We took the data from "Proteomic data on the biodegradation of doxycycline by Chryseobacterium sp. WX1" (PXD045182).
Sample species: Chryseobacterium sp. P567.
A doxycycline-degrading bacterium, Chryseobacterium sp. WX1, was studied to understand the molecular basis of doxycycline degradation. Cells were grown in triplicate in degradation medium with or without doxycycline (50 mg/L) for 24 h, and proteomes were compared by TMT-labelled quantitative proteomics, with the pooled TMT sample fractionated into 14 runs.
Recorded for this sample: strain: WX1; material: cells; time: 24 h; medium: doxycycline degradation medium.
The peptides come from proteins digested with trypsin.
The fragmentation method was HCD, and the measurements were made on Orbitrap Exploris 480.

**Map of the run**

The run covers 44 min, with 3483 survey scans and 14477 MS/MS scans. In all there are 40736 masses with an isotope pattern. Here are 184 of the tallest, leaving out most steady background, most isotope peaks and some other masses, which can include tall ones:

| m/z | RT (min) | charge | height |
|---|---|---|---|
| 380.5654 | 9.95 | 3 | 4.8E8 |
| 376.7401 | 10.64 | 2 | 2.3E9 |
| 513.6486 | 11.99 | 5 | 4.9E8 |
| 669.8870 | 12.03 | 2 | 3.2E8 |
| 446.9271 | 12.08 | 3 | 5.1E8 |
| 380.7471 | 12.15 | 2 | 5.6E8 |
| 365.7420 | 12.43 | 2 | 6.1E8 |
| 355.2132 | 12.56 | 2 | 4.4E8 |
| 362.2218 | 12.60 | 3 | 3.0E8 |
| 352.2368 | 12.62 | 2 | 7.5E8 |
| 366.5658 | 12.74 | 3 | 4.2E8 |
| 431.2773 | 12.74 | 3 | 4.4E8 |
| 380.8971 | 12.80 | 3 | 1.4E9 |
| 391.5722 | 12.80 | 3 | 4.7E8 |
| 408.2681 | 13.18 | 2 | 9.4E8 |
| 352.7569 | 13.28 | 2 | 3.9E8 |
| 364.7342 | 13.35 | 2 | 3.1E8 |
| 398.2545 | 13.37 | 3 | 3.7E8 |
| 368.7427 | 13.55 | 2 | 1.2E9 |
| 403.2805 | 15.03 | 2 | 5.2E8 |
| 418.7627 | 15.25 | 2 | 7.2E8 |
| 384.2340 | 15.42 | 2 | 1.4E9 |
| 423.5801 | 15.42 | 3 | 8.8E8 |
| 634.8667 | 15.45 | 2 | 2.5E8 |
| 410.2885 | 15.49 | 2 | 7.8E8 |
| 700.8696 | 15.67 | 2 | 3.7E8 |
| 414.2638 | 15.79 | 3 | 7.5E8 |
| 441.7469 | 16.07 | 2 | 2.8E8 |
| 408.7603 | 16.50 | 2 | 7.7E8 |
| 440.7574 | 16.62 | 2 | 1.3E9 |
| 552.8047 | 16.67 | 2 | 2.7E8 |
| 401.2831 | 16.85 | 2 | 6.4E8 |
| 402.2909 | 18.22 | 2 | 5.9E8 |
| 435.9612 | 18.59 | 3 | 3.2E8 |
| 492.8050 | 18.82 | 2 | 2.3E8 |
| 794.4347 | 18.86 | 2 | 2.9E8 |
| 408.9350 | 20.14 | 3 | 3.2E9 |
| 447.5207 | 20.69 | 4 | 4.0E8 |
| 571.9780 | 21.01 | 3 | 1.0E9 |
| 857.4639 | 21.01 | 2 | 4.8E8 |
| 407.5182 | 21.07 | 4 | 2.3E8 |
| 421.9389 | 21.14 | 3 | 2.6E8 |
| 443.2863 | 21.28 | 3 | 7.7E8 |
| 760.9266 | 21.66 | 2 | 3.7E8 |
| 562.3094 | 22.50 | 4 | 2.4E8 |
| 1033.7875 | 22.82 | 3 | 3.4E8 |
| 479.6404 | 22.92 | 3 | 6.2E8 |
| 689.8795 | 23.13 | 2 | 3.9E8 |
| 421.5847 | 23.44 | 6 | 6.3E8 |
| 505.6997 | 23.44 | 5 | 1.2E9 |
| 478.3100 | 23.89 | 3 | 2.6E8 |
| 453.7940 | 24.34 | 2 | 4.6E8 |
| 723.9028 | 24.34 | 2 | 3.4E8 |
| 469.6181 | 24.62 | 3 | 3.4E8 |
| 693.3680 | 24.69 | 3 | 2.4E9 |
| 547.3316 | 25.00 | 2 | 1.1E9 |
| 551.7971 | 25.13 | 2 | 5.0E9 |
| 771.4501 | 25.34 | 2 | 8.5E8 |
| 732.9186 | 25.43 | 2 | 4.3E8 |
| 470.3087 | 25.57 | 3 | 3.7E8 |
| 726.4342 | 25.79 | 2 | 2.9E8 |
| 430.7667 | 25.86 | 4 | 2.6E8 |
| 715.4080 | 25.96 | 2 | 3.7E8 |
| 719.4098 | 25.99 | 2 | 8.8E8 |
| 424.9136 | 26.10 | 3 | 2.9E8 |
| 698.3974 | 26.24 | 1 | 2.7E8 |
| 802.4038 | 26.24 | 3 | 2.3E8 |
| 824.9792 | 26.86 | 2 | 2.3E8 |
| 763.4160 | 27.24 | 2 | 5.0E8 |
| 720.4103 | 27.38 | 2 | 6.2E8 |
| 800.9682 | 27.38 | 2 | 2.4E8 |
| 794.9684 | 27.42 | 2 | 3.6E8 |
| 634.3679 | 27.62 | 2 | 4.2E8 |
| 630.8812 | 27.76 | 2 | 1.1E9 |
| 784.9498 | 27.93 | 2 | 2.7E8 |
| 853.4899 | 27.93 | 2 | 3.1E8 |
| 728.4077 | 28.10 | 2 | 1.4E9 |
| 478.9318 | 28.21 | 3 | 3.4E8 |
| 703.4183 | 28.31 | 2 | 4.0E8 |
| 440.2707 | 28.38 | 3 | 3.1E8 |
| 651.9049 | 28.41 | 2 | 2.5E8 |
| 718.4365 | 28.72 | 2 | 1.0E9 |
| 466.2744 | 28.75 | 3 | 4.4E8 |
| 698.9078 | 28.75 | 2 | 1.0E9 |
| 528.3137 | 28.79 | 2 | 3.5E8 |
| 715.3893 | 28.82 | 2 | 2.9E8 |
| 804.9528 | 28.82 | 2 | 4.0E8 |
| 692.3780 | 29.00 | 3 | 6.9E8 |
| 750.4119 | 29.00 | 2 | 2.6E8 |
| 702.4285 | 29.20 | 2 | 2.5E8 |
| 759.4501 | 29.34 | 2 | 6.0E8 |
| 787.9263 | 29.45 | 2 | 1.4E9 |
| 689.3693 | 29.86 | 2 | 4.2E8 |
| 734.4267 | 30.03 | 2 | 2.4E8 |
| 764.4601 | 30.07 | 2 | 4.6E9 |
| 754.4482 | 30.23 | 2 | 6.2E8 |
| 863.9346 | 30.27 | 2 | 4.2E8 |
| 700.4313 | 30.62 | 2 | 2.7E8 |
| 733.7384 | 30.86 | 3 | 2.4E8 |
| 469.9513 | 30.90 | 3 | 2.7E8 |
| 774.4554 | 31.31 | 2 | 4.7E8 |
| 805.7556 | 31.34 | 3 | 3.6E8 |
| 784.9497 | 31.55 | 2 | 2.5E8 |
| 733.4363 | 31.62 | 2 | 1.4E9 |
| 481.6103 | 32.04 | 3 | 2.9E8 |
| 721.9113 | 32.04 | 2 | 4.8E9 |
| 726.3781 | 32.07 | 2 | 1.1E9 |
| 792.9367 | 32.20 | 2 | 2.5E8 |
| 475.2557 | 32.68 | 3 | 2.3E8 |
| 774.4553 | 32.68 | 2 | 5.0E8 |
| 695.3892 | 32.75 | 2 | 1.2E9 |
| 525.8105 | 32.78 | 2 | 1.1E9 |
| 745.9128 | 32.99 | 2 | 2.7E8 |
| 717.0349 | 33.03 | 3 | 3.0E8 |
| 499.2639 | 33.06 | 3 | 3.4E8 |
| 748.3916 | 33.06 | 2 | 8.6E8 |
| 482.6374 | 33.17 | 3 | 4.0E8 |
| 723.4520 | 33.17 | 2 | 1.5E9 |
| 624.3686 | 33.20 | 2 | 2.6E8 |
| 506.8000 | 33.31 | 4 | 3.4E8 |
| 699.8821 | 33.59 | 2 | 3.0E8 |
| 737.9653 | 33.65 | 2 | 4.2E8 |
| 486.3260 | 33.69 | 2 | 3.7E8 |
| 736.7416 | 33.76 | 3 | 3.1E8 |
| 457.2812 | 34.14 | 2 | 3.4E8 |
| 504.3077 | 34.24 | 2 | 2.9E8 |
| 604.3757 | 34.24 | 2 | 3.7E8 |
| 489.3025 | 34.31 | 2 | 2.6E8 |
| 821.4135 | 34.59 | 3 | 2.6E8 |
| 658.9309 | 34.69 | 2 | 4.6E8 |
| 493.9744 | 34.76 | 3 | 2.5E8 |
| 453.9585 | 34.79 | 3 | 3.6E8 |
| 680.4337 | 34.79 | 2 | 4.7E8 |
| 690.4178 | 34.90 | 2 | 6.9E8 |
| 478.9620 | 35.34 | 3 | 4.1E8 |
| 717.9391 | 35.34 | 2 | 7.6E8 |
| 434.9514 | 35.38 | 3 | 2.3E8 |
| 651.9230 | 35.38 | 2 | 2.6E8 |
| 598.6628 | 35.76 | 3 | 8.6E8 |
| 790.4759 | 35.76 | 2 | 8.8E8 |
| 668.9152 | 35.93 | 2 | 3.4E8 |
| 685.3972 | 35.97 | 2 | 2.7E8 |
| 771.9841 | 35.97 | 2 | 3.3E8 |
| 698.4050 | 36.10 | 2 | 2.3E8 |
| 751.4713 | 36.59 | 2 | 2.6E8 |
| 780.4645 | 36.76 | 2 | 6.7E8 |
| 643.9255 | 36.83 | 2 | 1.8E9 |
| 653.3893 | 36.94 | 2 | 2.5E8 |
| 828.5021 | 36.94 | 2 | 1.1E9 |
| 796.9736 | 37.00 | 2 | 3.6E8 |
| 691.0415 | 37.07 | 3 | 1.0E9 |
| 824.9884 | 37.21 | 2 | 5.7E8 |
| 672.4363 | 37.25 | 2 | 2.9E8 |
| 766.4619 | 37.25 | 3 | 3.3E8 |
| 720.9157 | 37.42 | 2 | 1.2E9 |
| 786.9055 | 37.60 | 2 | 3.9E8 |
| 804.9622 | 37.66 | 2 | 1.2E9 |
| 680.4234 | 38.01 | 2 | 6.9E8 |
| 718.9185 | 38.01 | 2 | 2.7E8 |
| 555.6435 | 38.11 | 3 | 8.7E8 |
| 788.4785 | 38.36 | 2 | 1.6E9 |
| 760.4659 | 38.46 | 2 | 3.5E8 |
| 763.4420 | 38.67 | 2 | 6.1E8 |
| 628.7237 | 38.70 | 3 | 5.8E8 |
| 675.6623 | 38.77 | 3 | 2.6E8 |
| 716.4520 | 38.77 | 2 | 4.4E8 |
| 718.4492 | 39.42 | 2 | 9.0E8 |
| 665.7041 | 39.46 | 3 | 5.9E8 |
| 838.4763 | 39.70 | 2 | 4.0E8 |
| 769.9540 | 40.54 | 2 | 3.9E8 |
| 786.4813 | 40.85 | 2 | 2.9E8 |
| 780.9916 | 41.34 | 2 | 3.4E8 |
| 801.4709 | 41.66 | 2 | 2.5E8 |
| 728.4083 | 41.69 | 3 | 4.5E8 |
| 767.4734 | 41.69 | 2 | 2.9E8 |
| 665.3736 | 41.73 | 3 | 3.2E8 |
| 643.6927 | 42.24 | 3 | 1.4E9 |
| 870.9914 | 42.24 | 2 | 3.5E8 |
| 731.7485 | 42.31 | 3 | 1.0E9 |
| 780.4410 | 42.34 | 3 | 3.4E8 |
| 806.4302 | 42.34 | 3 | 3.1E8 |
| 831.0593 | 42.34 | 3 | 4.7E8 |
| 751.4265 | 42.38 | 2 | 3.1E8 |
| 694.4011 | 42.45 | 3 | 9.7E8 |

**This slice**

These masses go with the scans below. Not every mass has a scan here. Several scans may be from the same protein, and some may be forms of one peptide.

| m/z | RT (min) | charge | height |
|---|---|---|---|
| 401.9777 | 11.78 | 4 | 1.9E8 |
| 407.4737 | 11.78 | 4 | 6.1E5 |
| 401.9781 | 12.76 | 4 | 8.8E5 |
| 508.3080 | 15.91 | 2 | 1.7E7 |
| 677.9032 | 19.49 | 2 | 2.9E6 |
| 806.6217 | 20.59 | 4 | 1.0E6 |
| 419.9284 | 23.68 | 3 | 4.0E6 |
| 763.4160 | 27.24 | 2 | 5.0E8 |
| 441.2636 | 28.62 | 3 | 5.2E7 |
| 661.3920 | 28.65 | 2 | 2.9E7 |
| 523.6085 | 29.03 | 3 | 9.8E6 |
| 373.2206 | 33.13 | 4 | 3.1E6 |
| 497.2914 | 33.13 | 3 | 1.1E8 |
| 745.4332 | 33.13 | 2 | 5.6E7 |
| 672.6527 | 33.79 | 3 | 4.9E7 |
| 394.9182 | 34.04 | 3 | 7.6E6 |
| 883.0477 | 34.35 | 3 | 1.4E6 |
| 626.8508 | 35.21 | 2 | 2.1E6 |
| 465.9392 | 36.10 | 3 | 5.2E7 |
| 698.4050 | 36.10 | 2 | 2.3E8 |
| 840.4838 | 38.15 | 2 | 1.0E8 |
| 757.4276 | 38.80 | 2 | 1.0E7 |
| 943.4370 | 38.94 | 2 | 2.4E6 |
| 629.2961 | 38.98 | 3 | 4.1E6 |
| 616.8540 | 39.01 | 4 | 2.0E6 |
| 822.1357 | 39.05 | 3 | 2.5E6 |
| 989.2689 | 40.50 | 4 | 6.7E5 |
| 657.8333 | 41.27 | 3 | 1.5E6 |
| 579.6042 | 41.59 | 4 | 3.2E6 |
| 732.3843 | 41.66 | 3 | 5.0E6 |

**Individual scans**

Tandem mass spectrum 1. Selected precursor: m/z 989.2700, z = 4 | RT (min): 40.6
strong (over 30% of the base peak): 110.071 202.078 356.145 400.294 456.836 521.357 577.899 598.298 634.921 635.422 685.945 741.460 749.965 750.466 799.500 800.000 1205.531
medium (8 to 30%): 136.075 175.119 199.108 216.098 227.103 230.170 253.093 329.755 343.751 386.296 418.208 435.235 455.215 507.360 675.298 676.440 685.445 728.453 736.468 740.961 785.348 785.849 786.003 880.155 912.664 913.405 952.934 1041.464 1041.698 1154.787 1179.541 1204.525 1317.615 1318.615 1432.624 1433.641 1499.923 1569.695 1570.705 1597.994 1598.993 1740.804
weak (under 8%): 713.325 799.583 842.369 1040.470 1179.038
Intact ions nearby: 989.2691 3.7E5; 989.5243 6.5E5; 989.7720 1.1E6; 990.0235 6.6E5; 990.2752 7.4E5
Likeliest peptide: (tmt)-K(tmt)VIIEINTEVPEEVYGIHDIYQAEDYPYR [0.99]
Labelled peaks:
m/z 110.071: imm(H)
m/z 136.075: imm(Y)
m/z 175.119: y1
m/z 199.108: PE-CO internal
m/z 216.098: NT internal
m/z 227.103: PE internal
m/z 230.170: intact tag
m/z 253.093: HD internal
m/z 343.751: b2²⁺
m/z 356.145: PEE internal
m/z 400.294: b3²⁺
m/z 418.208: y3-NH3
m/z 435.235: y3
m/z 455.215: EVPE internal
m/z 456.836: b4²⁺
m/z 521.357: b5²⁺
m/z 577.899: b6²⁺
m/z 598.298: y4
m/z 634.921: b7²⁺
m/z 635.422: b7²⁺ M+1
m/z 675.298: PEEVYG internal
m/z 676.440: b8-H2O²⁺
m/z 685.445: b8²⁺
m/z 685.945: b8²⁺ M+1
m/z 713.325: y5
m/z 740.961: b9-H2O²⁺
m/z 741.460: b9-H2O²⁺ M+1
m/z 749.965: b9²⁺
m/z 750.466: b9²⁺ M+1
m/z 785.348: y12²⁺
m/z 785.849: y12²⁺ M+1
m/z 799.500: b10²⁺
m/z 799.583: b3
m/z 800.000: b10²⁺ M+1
m/z 842.369: y6
m/z 912.664: b4
m/z 913.405: y7
m/z 1041.464: y8
m/z 1041.698: b5
m/z 1154.787: b6
m/z 1179.038: y19²⁺
m/z 1179.541: y19²⁺ M+1
m/z 1204.525: y9
m/z 1205.531: y9 M+1
m/z 1317.615: y10
m/z 1318.615: y10 M+1
m/z 1569.695: y12
m/z 1570.705: y12 M+1
m/z 1597.994: b10
m/z 1598.993: b10 M+1

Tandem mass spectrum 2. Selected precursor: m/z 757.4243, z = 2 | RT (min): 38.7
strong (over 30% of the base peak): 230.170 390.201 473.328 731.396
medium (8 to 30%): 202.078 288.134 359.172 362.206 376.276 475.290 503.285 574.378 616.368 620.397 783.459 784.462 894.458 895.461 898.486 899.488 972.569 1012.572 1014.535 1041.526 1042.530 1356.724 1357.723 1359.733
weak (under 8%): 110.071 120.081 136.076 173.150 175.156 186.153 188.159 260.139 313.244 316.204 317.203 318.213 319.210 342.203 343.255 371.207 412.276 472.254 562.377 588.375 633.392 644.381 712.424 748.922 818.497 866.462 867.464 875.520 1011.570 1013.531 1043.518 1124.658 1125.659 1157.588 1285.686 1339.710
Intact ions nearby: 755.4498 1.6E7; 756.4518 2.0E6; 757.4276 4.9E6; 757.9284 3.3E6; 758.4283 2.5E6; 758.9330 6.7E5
Likeliest peptide: (tmt)-C(cam)LIDYFPK(tmt) [0.70]; alternatively (tmt)-C(cam)LLDYFPK(tmt) [0.30]
I/L variants: identical fragment masses.
Labelled peaks for the leading candidate:
m/z 120.081: imm(F)
m/z 136.076: imm(Y)
m/z 230.170: intact tag
m/z 342.203: LID internal
m/z 362.206: a1
m/z 376.276: y1
m/z 390.201: b1
m/z 473.328: y2
m/z 475.290: a2
m/z 503.285: b2
m/z 588.375: a3
m/z 616.368: b3
m/z 620.397: y3
m/z 731.396: b4
m/z 783.459: y4
m/z 866.462: a5
m/z 867.464: a5 M+1
m/z 894.458: b5
m/z 898.486: y5
m/z 1011.570: y6
m/z 1013.531: a6
m/z 1041.526: b6
m/z 1124.658: y7

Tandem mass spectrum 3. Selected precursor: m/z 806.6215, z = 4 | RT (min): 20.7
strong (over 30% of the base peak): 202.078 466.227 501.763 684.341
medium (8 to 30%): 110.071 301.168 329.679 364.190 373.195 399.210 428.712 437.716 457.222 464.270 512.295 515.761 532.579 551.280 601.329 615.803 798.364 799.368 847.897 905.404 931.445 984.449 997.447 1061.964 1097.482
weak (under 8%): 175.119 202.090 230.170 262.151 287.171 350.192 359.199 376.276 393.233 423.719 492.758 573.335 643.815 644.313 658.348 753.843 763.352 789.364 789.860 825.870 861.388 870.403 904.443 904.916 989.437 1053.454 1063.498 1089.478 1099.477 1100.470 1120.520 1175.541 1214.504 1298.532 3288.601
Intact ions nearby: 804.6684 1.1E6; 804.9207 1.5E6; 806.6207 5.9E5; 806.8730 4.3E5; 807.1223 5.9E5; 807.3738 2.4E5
Likeliest peptide: (tmt)-YAHGSEGVAEGH(ox)SAVLPTDDDADGDIHSR [0.50]; alternatively (tmt)-YAHGSEGVAEGHSAVLP(ox)TDDDADGDIHSR [0.20]; alternatively something unlisted [0.30]
The site of the modification is ambiguous.
Labelled peaks for the leading candidate:
m/z 110.071: imm(H)
m/z 175.119: y1
m/z 230.170: intact tag
m/z 262.151: y2
m/z 301.168: b3²⁺
m/z 329.679: b4²⁺
m/z 364.190: b5-H2O²⁺
m/z 373.195: b5²⁺
m/z 393.233: b1
m/z 399.210: y3
m/z 428.712: b6-H2O²⁺
m/z 437.716: b6²⁺
m/z 457.222: b7-H2O²⁺
m/z 464.270: b2
m/z 466.227: b7²⁺
m/z 512.295: y4
m/z 515.761: b8²⁺
m/z 551.280: b9²⁺
m/z 573.335: a3
m/z 601.329: b3
m/z 615.803: b10²⁺
m/z 644.313: b11²⁺
m/z 658.348: b4
m/z 684.341: y6
m/z 799.368: y7
m/z 870.403: y8
m/z 931.445: b7
m/z 997.447: y19²⁺
m/z 1053.454: y20-NH3²⁺
m/z 1061.964: y20²⁺
m/z 1097.482: y21²⁺
m/z 1100.470: y10
m/z 1298.532: y12-H2O

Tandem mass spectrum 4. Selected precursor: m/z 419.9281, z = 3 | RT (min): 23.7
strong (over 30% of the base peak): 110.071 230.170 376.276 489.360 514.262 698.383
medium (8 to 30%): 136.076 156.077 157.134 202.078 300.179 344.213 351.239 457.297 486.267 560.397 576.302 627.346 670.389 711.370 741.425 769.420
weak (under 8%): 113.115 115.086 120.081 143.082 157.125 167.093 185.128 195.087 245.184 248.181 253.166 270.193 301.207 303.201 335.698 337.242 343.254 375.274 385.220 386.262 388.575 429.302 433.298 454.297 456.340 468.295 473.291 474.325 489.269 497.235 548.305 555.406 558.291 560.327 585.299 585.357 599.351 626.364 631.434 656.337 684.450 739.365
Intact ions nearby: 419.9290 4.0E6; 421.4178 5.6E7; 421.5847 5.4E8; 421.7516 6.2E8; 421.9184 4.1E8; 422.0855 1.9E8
Likeliest peptide: LRDEIAALK(tmt) [0.99]
Labelled peaks:
m/z 115.086: AA-CO internal
m/z 143.082: AA internal
m/z 157.134: IA-CO internal
m/z 185.128: IA internal
m/z 230.170: intact tag
m/z 245.184: y2²⁺
m/z 253.166: b2-NH3
m/z 270.193: b2
m/z 376.276: y1
m/z 385.220: b3
m/z 486.267: a4
m/z 489.360: y2
m/z 497.235: b4-NH3
m/z 514.262: b4
m/z 560.397: y3
m/z 599.351: a5
m/z 627.346: b5
m/z 631.434: y4
m/z 670.389: a6
m/z 698.383: b6
m/z 741.425: a7
m/z 769.420: b7

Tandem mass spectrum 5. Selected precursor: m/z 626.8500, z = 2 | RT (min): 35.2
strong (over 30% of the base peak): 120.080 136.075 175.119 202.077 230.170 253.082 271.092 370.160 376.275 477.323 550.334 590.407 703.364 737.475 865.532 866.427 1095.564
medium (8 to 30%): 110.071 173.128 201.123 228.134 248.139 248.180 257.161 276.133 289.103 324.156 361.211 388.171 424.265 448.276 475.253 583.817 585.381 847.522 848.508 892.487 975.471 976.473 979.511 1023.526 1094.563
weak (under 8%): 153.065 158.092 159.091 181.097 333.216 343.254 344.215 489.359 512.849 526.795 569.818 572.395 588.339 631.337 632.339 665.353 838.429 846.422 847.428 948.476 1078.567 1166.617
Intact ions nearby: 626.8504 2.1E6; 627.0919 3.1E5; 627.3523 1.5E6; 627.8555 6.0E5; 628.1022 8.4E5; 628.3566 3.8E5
Likeliest peptide: (tmt)-MNLDYLVR [0.50]; alternatively (tmt)-MNLDYIVR [0.50]
I/L variants: identical fragment masses.
Labelled peaks for the leading candidate:
m/z 136.075: imm(Y)
m/z 158.092: y1-NH3
m/z 175.119: y1
m/z 230.170: intact tag
m/z 257.161: y2-NH3
m/z 333.216: a1
m/z 361.211: b1
m/z 475.253: b2
m/z 550.334: y4
m/z 588.339: b3
m/z 703.364: b4
m/z 838.429: a5
m/z 866.427: b5
m/z 892.487: y7
m/z 979.511: b6

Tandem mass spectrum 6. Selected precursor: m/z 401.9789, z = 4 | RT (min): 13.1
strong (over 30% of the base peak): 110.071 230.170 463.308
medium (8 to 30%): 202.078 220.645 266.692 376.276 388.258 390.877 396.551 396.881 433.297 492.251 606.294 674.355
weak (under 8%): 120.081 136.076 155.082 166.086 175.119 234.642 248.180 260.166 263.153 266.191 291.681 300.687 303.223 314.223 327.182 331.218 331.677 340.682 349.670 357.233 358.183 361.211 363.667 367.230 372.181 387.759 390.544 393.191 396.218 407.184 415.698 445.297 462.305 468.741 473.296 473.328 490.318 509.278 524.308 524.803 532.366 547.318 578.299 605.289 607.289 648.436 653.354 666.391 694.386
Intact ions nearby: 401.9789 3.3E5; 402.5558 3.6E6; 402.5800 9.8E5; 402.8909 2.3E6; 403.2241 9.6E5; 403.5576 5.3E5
Likeliest peptide: (tmt)-THGAGPADHVGK(tmt) [0.99]
Labelled peaks:
m/z 110.071: imm(H)
m/z 230.170: intact tag
m/z 234.642: b2²⁺
m/z 263.153: b3²⁺
m/z 303.223: a1
m/z 327.182: b5²⁺
m/z 331.218: b1
m/z 376.276: y1
m/z 433.297: y2
m/z 468.741: b8²⁺
m/z 532.366: y3
m/z 653.354: b5

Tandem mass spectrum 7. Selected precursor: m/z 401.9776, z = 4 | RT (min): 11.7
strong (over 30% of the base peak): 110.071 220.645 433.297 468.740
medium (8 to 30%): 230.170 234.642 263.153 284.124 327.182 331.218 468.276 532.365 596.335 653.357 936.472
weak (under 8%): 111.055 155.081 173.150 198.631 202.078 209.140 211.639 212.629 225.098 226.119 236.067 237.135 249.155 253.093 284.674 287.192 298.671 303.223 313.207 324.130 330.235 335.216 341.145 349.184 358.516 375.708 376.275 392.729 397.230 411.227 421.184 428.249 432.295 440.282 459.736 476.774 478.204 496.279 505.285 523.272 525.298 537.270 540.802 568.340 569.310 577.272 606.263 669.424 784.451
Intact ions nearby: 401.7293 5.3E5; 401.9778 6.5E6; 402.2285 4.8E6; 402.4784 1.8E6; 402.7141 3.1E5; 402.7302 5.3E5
The same precursor as scan 6. The peaks in common include that scan's b2²⁺, b3²⁺, b5, b5²⁺, b8²⁺, y1, y2 and y3.
Likeliest peptide: (tmt)-THGAGPADHVGK(tmt) [0.99]
Labelled peaks:
m/z 110.071: imm(H)
m/z 155.081: GP internal
m/z 209.140: HV-CO internal
m/z 225.098: DH-CO internal
m/z 226.119: AGP internal
m/z 230.170: intact tag
m/z 234.642: b2²⁺
m/z 237.135: HV internal
m/z 253.093: DH internal
m/z 263.153: b3²⁺
m/z 284.124: PAD internal
m/z 298.671: b4²⁺
m/z 303.223: a1
m/z 324.130: ADH internal
m/z 327.182: b5²⁺
m/z 331.218: b1
m/z 335.216: y4²⁺
m/z 341.145: GPAD internal
m/z 358.516: b9³⁺
m/z 375.708: b6²⁺
m/z 376.275: y1
m/z 392.729: y5²⁺
m/z 411.227: b7²⁺
m/z 421.184: PADH internal
m/z 428.249: y6²⁺
m/z 433.297: y2
m/z 440.282: a2
m/z 459.736: b8-H2O²⁺
m/z 468.276: b2
m/z 468.740: b8²⁺
m/z 476.774: y7²⁺
m/z 496.279: y8-H2O²⁺
m/z 505.285: y8²⁺
m/z 525.298: b3
m/z 532.365: y3
m/z 537.270: b9²⁺
m/z 540.802: y9²⁺
m/z 568.340: a4
m/z 569.310: y10²⁺
m/z 577.272: PADHVG internal
m/z 596.335: b4
m/z 653.357: b5
m/z 669.424: y4
m/z 784.451: y5
m/z 936.472: b8

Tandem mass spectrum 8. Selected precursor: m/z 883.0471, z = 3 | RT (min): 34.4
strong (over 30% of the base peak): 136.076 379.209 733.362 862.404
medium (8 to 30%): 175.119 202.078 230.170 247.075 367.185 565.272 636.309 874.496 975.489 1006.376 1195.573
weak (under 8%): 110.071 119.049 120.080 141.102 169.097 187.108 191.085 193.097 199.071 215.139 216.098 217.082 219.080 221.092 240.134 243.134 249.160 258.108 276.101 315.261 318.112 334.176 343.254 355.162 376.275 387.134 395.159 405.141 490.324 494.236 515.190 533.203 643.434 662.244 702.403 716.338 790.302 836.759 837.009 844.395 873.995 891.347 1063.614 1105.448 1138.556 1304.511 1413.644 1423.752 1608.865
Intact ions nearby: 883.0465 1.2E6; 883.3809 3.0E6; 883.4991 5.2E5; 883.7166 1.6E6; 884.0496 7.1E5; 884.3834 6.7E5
Likeliest peptide: MDASQEQTDVESMGYLEPAADGFR [0.99]
Labelled peaks:
m/z 120.080: imm(F)
m/z 136.076: imm(Y)
m/z 141.102: PA-CO internal
m/z 169.097: PA internal
m/z 175.119: y1
m/z 193.097: GY-CO internal
m/z 199.071: TD-H2O internal
m/z 215.139: LE-CO internal
m/z 216.098: SQ internal
m/z 217.082: TD internal
m/z 219.080: a2
m/z 221.092: GY internal
m/z 240.134: PAA internal
m/z 243.134: LE internal
m/z 247.075: b2
m/z 258.108: QE internal
m/z 276.101: SMG internal
m/z 318.112: b3
m/z 334.176: GYL internal
m/z 355.162: PAAD internal
m/z 367.185: y7²⁺
m/z 379.209: y3
m/z 387.134: b4-H2O
m/z 405.141: b4
m/z 494.236: y4
m/z 515.190: b5-H2O
m/z 533.203: b5
m/z 565.272: y5
m/z 636.309: y6
m/z 662.244: b6
m/z 716.338: y7-NH3
m/z 733.362: y7
m/z 790.302: b7
m/z 844.395: y8-H2O
m/z 862.404: y8
m/z 891.347: b8
m/z 975.489: y9
m/z 1006.376: b9
m/z 1105.448: b10
m/z 1138.556: y10
m/z 1195.573: y11
m/z 1413.644: y13

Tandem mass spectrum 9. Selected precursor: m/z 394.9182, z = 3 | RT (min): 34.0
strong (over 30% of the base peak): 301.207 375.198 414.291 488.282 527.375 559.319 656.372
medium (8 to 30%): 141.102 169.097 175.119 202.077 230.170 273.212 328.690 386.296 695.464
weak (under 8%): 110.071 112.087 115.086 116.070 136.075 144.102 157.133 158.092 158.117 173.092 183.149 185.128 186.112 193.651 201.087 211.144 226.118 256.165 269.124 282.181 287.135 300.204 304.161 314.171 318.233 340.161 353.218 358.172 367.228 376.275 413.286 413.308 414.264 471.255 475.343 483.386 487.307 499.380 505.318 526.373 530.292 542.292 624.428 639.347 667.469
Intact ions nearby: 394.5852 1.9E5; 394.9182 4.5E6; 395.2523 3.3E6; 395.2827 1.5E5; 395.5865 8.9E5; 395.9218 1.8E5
Likeliest peptide: (tmt)-AILPALAER [0.99]
Labelled peaks:
m/z 112.087: imm(R-NH3)
m/z 141.102: PA-CO internal
m/z 157.133: AL-CO internal
m/z 158.092: y1-NH3
m/z 169.097: PA internal
m/z 173.092: AE-CO internal
m/z 175.119: y1
m/z 183.149: LP-CO internal
m/z 185.128: AL internal
m/z 201.087: AE internal
m/z 211.144: LP internal
m/z 230.170: intact tag
m/z 256.165: ALA internal
m/z 273.212: a1
m/z 282.181: LPA internal
m/z 287.135: y2-NH3
m/z 301.207: b1
m/z 304.161: y2
m/z 314.171: LAE internal
m/z 328.690: y6²⁺
m/z 353.218: PALA internal
m/z 358.172: y3-NH3
m/z 375.198: y3
m/z 386.296: a2
m/z 414.291: b2
m/z 471.255: y4-NH3
m/z 488.282: y4
m/z 499.380: a3
m/z 527.375: b3
m/z 542.292: y5-NH3
m/z 559.319: y5
m/z 624.428: b4
m/z 639.347: y6-NH3
m/z 656.372: y6
m/z 667.469: a5
m/z 695.464: b5

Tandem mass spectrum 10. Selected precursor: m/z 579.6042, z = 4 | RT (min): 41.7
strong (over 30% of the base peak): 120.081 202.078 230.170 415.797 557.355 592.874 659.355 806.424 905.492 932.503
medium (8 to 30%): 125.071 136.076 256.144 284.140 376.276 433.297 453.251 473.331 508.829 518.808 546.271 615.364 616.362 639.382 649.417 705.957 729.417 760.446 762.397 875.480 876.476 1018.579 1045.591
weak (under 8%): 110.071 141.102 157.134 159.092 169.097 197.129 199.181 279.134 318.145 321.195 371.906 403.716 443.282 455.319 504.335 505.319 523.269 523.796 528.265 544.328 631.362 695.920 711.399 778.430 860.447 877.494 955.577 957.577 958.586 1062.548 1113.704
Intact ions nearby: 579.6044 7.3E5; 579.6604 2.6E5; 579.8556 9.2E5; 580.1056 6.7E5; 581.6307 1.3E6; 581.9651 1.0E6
Likeliest peptide: (tmt)-DNSIFVLIAPADK(tmt)PK(tmt) [0.99]
Labelled peaks:
m/z 120.081: imm(F)
m/z 141.102: AP-CO internal
m/z 169.097: AP internal
m/z 230.170: intact tag
m/z 371.906: y6³⁺
m/z 376.276: y1
m/z 415.797: y3²⁺
m/z 455.319: y2-H2O
m/z 473.331: y2
m/z 508.829: y5²⁺
m/z 528.265: b3-H2O
m/z 544.328: ADK(tmt) internal
m/z 546.271: b3
m/z 557.355: y6²⁺
m/z 592.874: y7²⁺
m/z 631.362: a4
m/z 649.417: y8²⁺
m/z 659.355: b4
m/z 705.957: y9²⁺
m/z 778.430: a5
m/z 806.424: b5
m/z 877.494: a6
m/z 905.492: b6
m/z 1018.579: b7
m/z 1113.704: y6

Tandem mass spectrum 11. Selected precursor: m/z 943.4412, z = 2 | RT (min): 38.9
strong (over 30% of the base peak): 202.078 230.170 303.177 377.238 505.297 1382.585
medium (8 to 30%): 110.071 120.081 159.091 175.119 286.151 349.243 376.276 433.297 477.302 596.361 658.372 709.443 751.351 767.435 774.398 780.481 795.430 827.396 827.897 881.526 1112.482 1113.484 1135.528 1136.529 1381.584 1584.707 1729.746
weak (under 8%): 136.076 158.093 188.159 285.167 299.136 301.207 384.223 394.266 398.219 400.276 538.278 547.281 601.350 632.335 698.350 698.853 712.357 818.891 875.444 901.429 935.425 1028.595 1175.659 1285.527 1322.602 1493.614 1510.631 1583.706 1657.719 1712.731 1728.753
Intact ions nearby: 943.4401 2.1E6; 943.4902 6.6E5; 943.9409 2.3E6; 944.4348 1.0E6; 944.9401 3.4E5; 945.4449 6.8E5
Likeliest peptide: (tmt)-FQPGDTMEWFDQR [0.99]
Labelled peaks:
m/z 120.081: imm(F)
m/z 158.093: y1-NH3
m/z 159.091: imm(W)
m/z 175.119: y1
m/z 230.170: intact tag
m/z 285.167: y2-H2O
m/z 286.151: y2-NH3
m/z 303.177: y2
m/z 349.243: a1
m/z 377.238: b1
m/z 477.302: a2
m/z 505.297: b2
m/z 751.351: y5
m/z 774.398: b5
m/z 875.444: b6
m/z 1112.482: y8
m/z 1113.484: y8 M+1
m/z 1135.528: b8
m/z 1136.529: b8 M+1
m/z 1381.584: y11
m/z 1583.706: b11

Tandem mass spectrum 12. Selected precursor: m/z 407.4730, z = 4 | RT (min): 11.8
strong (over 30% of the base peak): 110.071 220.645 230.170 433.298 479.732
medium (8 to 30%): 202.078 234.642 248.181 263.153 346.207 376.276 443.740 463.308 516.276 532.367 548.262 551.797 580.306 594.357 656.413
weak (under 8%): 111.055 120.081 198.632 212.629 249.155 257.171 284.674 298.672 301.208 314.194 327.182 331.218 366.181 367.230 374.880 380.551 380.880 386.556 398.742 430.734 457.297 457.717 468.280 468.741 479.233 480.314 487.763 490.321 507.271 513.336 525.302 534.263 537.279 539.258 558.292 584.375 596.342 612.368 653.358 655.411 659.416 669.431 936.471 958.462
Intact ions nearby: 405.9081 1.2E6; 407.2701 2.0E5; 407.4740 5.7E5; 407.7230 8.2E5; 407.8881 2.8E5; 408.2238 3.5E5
Relative to scan 6, this peptide measures about 21.98 Da heavier. Recurring here: that scan's b1, b2²⁺, b3²⁺, b5, b5²⁺, y1, y2 and y3. Shifted by that mass, divided by the ion's charge: scan 6's b8²⁺ to 479.732.
Likeliest peptide: (tmt)-THGAGPADHVGK(tmt), carrying a sodium ion in place of a proton (+21.982 Da) at an undetermined site [0.90]
Labelled peaks:
m/z 110.071: imm(H)
m/z 230.170: intact tag
m/z 234.642: b2²⁺
m/z 263.153: b3²⁺
m/z 298.672: b4²⁺
m/z 327.182: b5²⁺
m/z 331.218: b1
m/z 376.276: y1
m/z 433.298: y2
m/z 468.280: b2
m/z 479.732: b8²⁺
m/z 487.763: y7²⁺
m/z 507.271: y8-H2O²⁺
m/z 516.276: y8²⁺
m/z 525.302: b3
m/z 532.367: y3
m/z 539.258: b9-H2O²⁺
m/z 548.262: b9²⁺
m/z 551.797: y9²⁺
m/z 580.306: y10²⁺
m/z 596.342: b4
m/z 653.358: b5
m/z 669.431: y4
m/z 958.462: b8

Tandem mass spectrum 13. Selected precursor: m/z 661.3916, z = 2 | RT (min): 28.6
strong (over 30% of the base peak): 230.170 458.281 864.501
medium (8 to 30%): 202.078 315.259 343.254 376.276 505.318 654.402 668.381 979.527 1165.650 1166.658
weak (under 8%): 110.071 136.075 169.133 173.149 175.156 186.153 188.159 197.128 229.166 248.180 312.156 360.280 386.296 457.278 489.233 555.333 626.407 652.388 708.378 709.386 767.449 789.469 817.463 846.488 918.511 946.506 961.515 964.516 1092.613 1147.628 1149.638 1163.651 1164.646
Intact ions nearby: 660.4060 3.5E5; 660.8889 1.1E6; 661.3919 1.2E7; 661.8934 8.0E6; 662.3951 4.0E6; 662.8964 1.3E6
Likeliest peptide: (tmt)-LDPVYEK(tmt) [0.99]
Labelled peaks:
m/z 136.075: imm(Y)
m/z 169.133: PV-CO internal
m/z 197.128: PV internal
m/z 230.170: intact tag
m/z 312.156: DPV internal
m/z 315.259: a1
m/z 343.254: b1
m/z 376.276: y1
m/z 458.281: b2
m/z 489.233: PVYE internal
m/z 505.318: y2
m/z 555.333: b3
m/z 626.407: a4
m/z 652.388: precursor-H2O²⁺
m/z 654.402: b4
m/z 668.381: y3
m/z 767.449: y4
m/z 789.469: a5
m/z 817.463: b5
m/z 846.488: y5-H2O
m/z 864.501: y5
m/z 918.511: a6
m/z 946.506: b6
m/z 961.515: y6-H2O
m/z 979.527: y6

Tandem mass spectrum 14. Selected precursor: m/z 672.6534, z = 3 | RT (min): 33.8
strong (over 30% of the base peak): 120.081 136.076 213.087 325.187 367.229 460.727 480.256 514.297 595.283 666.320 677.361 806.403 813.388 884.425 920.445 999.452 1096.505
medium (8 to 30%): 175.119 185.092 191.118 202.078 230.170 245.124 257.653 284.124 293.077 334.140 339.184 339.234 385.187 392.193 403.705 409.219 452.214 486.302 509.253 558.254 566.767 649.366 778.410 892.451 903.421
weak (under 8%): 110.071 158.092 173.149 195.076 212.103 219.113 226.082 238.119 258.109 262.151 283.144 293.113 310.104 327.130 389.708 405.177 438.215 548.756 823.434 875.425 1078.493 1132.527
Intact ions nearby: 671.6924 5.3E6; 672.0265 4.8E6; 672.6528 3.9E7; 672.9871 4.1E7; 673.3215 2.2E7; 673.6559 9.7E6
Likeliest peptide: (tmt)-HFYENPDAFADAFSR [0.99]
Labelled peaks:
m/z 110.071: imm(H)
m/z 120.081: imm(F)
m/z 136.076: imm(Y)
m/z 158.092: y1-NH3
m/z 175.119: y1
m/z 185.092: PD-CO internal
m/z 191.118: AF-CO internal
m/z 212.103: NP internal
m/z 213.087: PD internal
m/z 219.113: AF internal
m/z 230.170: intact tag
m/z 245.124: y2-NH3
m/z 257.653: b2²⁺
m/z 258.109: ADA internal
m/z 262.151: y2
m/z 284.124: PDA internal
m/z 293.113: YE internal
m/z 327.130: NPD internal
m/z 334.140: DAF internal
m/z 339.184: b3²⁺
m/z 339.234: a1
m/z 367.229: b1
m/z 392.193: y3-NH3
m/z 403.705: b4²⁺
m/z 405.177: DAFA internal
m/z 409.219: y3
m/z 452.214: b5-NH3²⁺
m/z 460.727: b5²⁺
m/z 480.256: y4
m/z 486.302: a2
m/z 509.253: b6²⁺
m/z 514.297: b2
m/z 548.756: y10²⁺
m/z 558.254: b7-NH3²⁺
m/z 566.767: b7²⁺
m/z 595.283: y5
m/z 649.366: a3
m/z 666.320: y6
m/z 677.361: b3
m/z 778.410: a4
m/z 806.403: b4
m/z 813.388: y7
m/z 884.425: y8
m/z 892.451: a5
m/z 903.421: b5-NH3
m/z 920.445: b5
m/z 999.452: y9
m/z 1078.493: y10-H2O
m/z 1096.505: y10
m/z 1132.527: b7

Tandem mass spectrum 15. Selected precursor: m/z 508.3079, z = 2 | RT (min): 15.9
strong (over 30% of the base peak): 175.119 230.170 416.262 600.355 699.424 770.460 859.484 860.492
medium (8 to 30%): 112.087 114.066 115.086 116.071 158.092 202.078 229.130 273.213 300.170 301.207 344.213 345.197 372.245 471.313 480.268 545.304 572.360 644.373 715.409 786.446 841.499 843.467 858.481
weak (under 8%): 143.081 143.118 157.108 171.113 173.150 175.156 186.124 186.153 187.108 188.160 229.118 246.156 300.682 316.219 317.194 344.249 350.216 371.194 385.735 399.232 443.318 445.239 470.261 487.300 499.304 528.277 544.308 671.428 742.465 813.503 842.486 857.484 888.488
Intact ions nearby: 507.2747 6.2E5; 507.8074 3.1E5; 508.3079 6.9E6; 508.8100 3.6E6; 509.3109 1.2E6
Likeliest peptide: (tmt)-AAVEVAAR [0.99]
Labelled peaks:
m/z 112.087: imm(R-NH3)
m/z 115.086: AA-CO internal
m/z 143.081: AA internal
m/z 143.118: AV-CO internal
m/z 157.108: y1-H2O
m/z 158.092: y1-NH3
m/z 171.113: AV internal
m/z 175.119: y1
m/z 229.118: VE internal
m/z 229.130: y2-NH3
m/z 230.170: intact tag
m/z 246.156: y2
m/z 273.213: a1
m/z 300.170: y3-NH3
m/z 301.207: b1
m/z 317.194: y3
m/z 344.249: a2
m/z 371.194: EVAA internal
m/z 372.245: b2
m/z 399.232: y4-NH3
m/z 416.262: y4
m/z 443.318: a3
m/z 471.313: b3
m/z 499.304: precursor-H2O²⁺
m/z 528.277: y5-NH3
m/z 545.304: y5
m/z 572.360: a4
m/z 600.355: b4
m/z 644.373: y6
m/z 671.428: a5
m/z 699.424: b5
m/z 715.409: y7
m/z 742.465: a6
m/z 770.460: b6
m/z 813.503: a7
m/z 841.499: b7

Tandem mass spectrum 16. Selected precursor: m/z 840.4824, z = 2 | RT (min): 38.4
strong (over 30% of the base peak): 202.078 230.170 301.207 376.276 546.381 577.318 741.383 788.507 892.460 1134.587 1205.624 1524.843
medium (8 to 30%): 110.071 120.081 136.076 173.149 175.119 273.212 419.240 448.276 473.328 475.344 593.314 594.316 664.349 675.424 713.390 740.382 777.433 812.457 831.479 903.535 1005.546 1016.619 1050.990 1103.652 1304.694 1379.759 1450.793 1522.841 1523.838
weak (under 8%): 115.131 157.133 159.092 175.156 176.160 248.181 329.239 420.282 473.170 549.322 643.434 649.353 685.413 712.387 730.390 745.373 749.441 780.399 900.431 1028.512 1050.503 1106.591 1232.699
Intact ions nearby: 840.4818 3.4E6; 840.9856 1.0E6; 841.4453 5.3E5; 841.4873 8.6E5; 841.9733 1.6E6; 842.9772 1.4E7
Likeliest peptide: (tmt)-AFESLDLEAVK(tmt) [0.99]
Labelled peaks:
m/z 120.081: imm(F)
m/z 230.170: intact tag
m/z 273.212: a1
m/z 301.207: b1
m/z 376.276: y1
m/z 420.282: a2
m/z 448.276: b2
m/z 475.344: y2
m/z 546.381: y3
m/z 549.322: a3
m/z 577.318: b3
m/z 664.349: b4
m/z 675.424: y4
m/z 749.441: a5
m/z 777.433: b5
m/z 788.507: y5
m/z 831.479: precursor-H2O²⁺
m/z 892.460: b6
m/z 903.535: y6
m/z 1005.546: b7
m/z 1016.619: y7
m/z 1103.652: y8
m/z 1106.591: a8
m/z 1134.587: b8
m/z 1205.624: b9
m/z 1232.699: y9
m/z 1304.694: b10
m/z 1379.759: y10

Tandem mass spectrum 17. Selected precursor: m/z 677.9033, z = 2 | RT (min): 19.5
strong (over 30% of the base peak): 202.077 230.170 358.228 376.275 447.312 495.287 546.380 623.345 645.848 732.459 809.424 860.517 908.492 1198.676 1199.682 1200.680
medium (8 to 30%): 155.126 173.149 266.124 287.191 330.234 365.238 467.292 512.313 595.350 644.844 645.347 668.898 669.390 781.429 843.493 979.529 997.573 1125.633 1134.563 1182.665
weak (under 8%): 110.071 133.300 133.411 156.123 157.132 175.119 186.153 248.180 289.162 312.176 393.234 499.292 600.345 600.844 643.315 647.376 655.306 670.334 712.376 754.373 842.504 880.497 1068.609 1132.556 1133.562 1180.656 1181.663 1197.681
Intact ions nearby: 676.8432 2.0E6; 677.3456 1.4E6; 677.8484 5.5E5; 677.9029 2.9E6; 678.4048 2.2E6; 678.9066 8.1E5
Likeliest peptide: (tmt)-GAHQWVAK(tmt) [0.99]
Labelled peaks:
m/z 110.071: imm(H)
m/z 230.170: intact tag
m/z 266.124: HQ internal
m/z 287.191: b1
m/z 312.176: b4²⁺
m/z 330.234: a2
m/z 358.228: b2
m/z 376.275: y1
m/z 447.312: y2
m/z 467.292: a3
m/z 495.287: b3
m/z 499.292: y6²⁺
m/z 546.380: y3
m/z 595.350: a4
m/z 623.345: b4
m/z 668.898: precursor-H2O²⁺
m/z 669.390: precursor-NH3²⁺
m/z 732.459: y4
m/z 781.429: a5
m/z 809.424: b5
m/z 843.493: y5-NH3
m/z 860.517: y5
m/z 880.497: a6
m/z 908.492: b6
m/z 979.529: b7
m/z 997.573: y6
m/z 1068.609: y7

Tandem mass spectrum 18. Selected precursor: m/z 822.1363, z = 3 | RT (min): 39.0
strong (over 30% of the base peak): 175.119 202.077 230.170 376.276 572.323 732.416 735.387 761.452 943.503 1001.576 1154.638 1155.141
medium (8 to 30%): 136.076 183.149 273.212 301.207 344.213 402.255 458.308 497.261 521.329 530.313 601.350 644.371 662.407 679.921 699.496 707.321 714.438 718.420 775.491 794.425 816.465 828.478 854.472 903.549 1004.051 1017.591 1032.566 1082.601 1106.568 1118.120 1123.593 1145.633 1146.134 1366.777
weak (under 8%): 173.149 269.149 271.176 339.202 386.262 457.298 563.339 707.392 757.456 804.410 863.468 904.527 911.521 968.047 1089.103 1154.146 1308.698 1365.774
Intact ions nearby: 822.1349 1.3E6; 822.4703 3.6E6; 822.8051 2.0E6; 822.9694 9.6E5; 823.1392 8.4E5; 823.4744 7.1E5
Likeliest peptide: (tmt)-ATQALNDYK(tmt)PFLGEGILR [0.99]
Labelled peaks:
m/z 136.076: imm(Y)
m/z 175.119: y1
m/z 230.170: intact tag
m/z 271.176: y2-NH3
m/z 273.212: a1
m/z 301.207: b1
m/z 402.255: b2
m/z 458.308: y4
m/z 521.329: YK(tmt) internal
m/z 530.313: b3
m/z 601.350: b4
m/z 644.371: y6
m/z 679.921: y10²⁺
m/z 714.438: b5
m/z 732.416: b9²⁺
m/z 757.456: y7
m/z 761.452: y11²⁺
m/z 816.465: precursor-NH3³⁺
m/z 828.478: b6
m/z 854.472: b11²⁺
m/z 904.527: y8
m/z 943.503: b7
m/z 968.047: y15²⁺
m/z 1001.576: y9
m/z 1004.051: b14²⁺
m/z 1032.566: b15²⁺
m/z 1082.601: y17²⁺
m/z 1089.103: b16²⁺
m/z 1106.568: b8

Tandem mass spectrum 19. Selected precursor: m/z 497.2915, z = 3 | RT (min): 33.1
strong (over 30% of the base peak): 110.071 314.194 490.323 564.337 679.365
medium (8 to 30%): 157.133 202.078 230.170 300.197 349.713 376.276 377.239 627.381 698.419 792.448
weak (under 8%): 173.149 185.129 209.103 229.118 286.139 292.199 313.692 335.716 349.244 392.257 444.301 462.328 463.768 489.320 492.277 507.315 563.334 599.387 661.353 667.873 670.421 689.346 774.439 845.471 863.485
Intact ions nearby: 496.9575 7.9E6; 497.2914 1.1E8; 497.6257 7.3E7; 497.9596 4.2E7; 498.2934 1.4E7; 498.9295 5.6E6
Likeliest peptide: (tmt)-FLHAIDGMK(tmt) [0.99]
Labelled peaks:
m/z 110.071: imm(H)
m/z 157.133: AI-CO internal
m/z 185.129: AI internal
m/z 209.103: HA internal
m/z 229.118: ID internal
m/z 230.170: intact tag
m/z 286.139: IDG internal
m/z 314.194: b3²⁺
m/z 349.244: a1
m/z 349.713: b4²⁺
m/z 376.276: y1
m/z 377.239: b1
m/z 462.328: a2
m/z 463.768: b6²⁺
m/z 490.323: b2
m/z 492.277: b7²⁺
m/z 507.315: y2
m/z 564.337: y3
m/z 599.387: a3
m/z 627.381: b3
m/z 661.353: y4-H2O
m/z 670.421: a4
m/z 679.365: y4
m/z 698.419: b4
m/z 774.439: y5-H2O
m/z 792.448: y5
m/z 845.471: y6-H2O
m/z 863.485: y6

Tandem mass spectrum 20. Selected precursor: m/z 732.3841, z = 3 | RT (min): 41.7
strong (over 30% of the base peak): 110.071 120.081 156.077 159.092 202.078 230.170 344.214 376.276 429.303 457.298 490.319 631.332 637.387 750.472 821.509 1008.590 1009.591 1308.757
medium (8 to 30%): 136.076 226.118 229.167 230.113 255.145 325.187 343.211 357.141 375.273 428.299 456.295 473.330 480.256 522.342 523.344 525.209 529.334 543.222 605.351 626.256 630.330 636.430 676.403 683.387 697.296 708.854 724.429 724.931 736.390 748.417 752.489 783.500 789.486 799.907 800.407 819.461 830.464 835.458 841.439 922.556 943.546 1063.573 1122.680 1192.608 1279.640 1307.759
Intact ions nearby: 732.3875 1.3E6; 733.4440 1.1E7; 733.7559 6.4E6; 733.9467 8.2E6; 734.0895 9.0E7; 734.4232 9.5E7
Likeliest peptide: (tmt)-DFLMVIDESHVTVPQVH [0.99]
Labelled peaks:
m/z 110.071: imm(H)
m/z 120.081: imm(F)
m/z 156.077: y1
m/z 230.170: intact tag
m/z 255.145: y2
m/z 325.187: VPQ internal
m/z 480.256: y4
m/z 605.351: b3
m/z 708.854: b10²⁺
m/z 736.390: b4
m/z 799.907: b12-H2O²⁺
m/z 800.407: b12-H2O²⁺ M+1
m/z 835.458: b5
m/z 1063.573: b7
m/z 1192.608: b8
m/z 1279.640: b9

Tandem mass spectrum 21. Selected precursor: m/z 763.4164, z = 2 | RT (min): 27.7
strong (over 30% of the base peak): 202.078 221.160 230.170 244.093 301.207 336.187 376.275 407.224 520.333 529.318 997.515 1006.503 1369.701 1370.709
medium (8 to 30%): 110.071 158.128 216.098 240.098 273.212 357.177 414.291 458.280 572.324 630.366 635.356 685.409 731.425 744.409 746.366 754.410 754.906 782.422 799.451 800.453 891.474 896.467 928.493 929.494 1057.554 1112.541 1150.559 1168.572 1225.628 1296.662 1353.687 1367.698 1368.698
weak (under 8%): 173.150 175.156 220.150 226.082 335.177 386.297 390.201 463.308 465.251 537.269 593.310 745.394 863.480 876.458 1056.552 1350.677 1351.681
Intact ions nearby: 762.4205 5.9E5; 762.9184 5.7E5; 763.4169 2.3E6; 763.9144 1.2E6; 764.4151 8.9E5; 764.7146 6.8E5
Likeliest peptide: (tmt)-ALDTNFDGSK(tmt) [0.99]
Labelled peaks:
m/z 230.170: intact tag
m/z 273.212: a1
m/z 301.207: b1
m/z 376.275: y1
m/z 386.297: a2
m/z 414.291: b2
m/z 463.308: y2
m/z 520.333: y3
m/z 529.318: b3
m/z 630.366: b4
m/z 635.356: y4
m/z 744.409: b5
m/z 754.410: precursor-H2O²⁺
m/z 754.906: precursor-NH3²⁺
m/z 782.422: y5
m/z 863.480: a6
m/z 891.474: b6
m/z 896.467: y6
m/z 997.515: y7
m/z 1006.503: b7
m/z 1112.541: y8
m/z 1150.559: b9
m/z 1225.628: y9

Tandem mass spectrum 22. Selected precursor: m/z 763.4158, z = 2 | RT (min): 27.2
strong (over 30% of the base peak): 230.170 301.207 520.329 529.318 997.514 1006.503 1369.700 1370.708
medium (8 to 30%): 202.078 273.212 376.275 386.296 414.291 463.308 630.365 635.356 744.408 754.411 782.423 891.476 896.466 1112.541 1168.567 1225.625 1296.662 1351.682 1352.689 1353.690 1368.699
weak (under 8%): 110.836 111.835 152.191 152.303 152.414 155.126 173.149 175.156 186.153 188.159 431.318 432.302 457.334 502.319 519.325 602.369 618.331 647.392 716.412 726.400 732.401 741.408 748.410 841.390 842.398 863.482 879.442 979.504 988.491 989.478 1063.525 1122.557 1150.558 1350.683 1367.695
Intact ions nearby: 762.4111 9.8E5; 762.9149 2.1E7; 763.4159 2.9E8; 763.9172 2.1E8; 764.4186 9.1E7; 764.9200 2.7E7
The same precursor as scan 21. The peaks in common include that scan's y2, y3, y4, y5, y6, y7, y8 and y9.
Likeliest peptide: (tmt)-ALDTNFDGSK(tmt) [0.99]
Labelled peaks:
m/z 230.170: intact tag
m/z 273.212: a1
m/z 301.207: b1
m/z 376.275: y1
m/z 386.296: a2
m/z 414.291: b2
m/z 463.308: y2
m/z 502.319: y3-H2O
m/z 520.329: y3
m/z 529.318: b3
m/z 602.369: a4
m/z 618.331: y4-NH3
m/z 630.365: b4
m/z 635.356: y4
m/z 716.412: a5
m/z 726.400: b5-H2O
m/z 744.408: b5
m/z 754.411: precursor-H2O²⁺
m/z 782.423: y5
m/z 863.482: a6
m/z 879.442: y6-NH3
m/z 891.476: b6
m/z 896.466: y6
m/z 979.504: y7-H2O
m/z 988.491: b7-H2O
m/z 989.478: b7-NH3
m/z 997.514: y7
m/z 1006.503: b7
m/z 1063.525: b8
m/z 1112.541: y8
m/z 1122.557: a9
m/z 1150.558: b9
m/z 1225.625: y9

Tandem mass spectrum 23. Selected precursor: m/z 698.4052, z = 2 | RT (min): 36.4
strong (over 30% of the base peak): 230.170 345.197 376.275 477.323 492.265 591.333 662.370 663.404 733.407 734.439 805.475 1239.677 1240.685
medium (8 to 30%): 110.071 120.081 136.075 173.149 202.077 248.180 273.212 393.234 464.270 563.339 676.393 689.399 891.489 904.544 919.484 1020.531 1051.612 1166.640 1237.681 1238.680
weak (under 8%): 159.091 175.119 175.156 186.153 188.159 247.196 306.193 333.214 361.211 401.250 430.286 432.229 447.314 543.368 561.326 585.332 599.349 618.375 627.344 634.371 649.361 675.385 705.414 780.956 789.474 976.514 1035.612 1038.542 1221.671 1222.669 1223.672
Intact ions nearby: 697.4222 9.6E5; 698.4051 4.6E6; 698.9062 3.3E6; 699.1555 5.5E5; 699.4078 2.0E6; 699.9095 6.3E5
Likeliest peptide: (tmt)-DFVAAWTK(tmt) [0.99]
Labelled peaks:
m/z 120.081: imm(F)
m/z 159.091: imm(W)
m/z 230.170: intact tag
m/z 345.197: b1
m/z 376.275: y1
m/z 464.270: a2
m/z 477.323: y2
m/z 492.265: b2
m/z 563.339: a3
m/z 591.333: b3
m/z 634.371: a4
m/z 662.370: b4
m/z 663.404: y3
m/z 689.399: precursor-H2O²⁺
m/z 705.414: a5
m/z 733.407: b5
m/z 734.439: y4
m/z 805.475: y5
m/z 891.489: a6
m/z 904.544: y6
m/z 919.484: b6
m/z 1020.531: b7
m/z 1051.612: y7

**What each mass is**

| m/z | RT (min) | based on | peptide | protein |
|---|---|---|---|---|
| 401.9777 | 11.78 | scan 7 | (tmt)-THGAGPADHVGK(tmt) | katG |
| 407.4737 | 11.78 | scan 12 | (tmt)-THGAGPADHVGK(tmt), carrying a sodium ion in place of a proton (+21.982 Da) at an undetermined site | katG |
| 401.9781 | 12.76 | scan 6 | (tmt)-THGAGPADHVGK(tmt) | katG |
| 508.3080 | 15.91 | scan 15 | (tmt)-AAVEVAAR | katG |
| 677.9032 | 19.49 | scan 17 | (tmt)-GAHQWVAK(tmt) | katG |
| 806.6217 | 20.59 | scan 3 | (tmt)-YAHGSEGVAEGH(ox)SAVLPTDDDADGDIHSR (only a guess) | katG, if the peptide is right |
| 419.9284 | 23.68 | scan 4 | LRDEIAALK(tmt) | a variant or close relative of uvrB |
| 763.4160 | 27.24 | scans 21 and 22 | (tmt)-ALDTNFDGSK(tmt) | katG |
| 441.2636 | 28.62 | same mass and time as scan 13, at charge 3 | (tmt)-LDPVYEK(tmt) | a variant or close relative of katG |
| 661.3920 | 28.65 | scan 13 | (tmt)-LDPVYEK(tmt) | a variant or close relative of katG |
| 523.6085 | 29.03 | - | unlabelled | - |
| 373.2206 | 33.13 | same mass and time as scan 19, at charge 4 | (tmt)-FLHAIDGMK(tmt) | Oleate hydratase (A0A411DJC5) |
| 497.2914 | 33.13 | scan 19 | (tmt)-FLHAIDGMK(tmt) | Oleate hydratase (A0A411DJC5) |
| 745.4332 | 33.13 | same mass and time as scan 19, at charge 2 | (tmt)-FLHAIDGMK(tmt) | Oleate hydratase (A0A411DJC5) |
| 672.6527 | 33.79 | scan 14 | (tmt)-HFYENPDAFADAFSR | a variant or close relative of katG |
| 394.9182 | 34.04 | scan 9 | (tmt)-AILPALAER | Succinate CoA transferase (A0A411DQ81) |
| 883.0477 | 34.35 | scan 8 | MDASQEQTDVESMGYLEPAADGFR | katG |
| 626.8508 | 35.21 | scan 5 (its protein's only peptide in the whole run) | (tmt)-MNLDYLVR (I or L uncertain) | Phospholipase (A0A1Z3VXC7) (rests on one peptide) |
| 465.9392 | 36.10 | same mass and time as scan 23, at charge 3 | (tmt)-DFVAAWTK(tmt) | katG |
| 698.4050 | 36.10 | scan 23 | (tmt)-DFVAAWTK(tmt) | katG |
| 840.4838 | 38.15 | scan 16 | (tmt)-AFESLDLEAVK(tmt) | katG |
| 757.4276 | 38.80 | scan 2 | (tmt)-C(cam)LIDYFPK(tmt) (I or L uncertain) | uvrB |
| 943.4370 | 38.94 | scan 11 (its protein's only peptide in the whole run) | (tmt)-FQPGDTMEWFDQR | Flavoprotein (A0A0N1KS28) (rests on one peptide) |
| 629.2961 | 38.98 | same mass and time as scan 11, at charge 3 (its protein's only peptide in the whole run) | (tmt)-FQPGDTMEWFDQR | Flavoprotein (A0A0N1KS28) (rests on one peptide) |
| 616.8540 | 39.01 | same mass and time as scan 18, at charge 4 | (tmt)-ATQALNDYK(tmt)PFLGEGILR | Oleate hydratase (A0A411DJC5) |
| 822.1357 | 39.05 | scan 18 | (tmt)-ATQALNDYK(tmt)PFLGEGILR | Oleate hydratase (A0A411DJC5) |
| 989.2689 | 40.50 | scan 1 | (tmt)-K(tmt)VIIEINTEVPEEVYGIHDIYQAEDYPYR | Succinate CoA transferase (A0A411DQ81) |
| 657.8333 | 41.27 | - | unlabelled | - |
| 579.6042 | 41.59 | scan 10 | (tmt)-DNSIFVLIAPADK(tmt)PK(tmt) | Beta-lactamase (A0AAD0YYF0) |
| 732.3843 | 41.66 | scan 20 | (tmt)-DFLMVIDESHVTVPQVH | a variant or close relative of uvrB |

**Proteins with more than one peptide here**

- Scans 1 and 9: 2 peptides of Succinate CoA transferase (EU348_15530, A0A411DQ81, Chryseobacterium indologenes). These scans cover residues 43-51 and 158-186 of its 503 residues.
- Scans 2, 4 and 20: 3 peptides of UvrABC system protein B (uvrB, A0A411DPH1, Chryseobacterium indologenes) or of its close relatives.
- Scans 6, 7, 8, 12, 13, 14, 15, 16, 17, 21, 22 and 23: 9 peptides of Catalase-peroxidase (katG, A0A411DK29, Chryseobacterium indologenes) or of its close relatives. Scan 3 may belong here too.
- Scans 18 and 19: 2 peptides of Oleate hydratase (EU348_03940, A0A411DJC5, Chryseobacterium indologenes). These scans cover residues 245-253 and 587-604 of its 642 residues.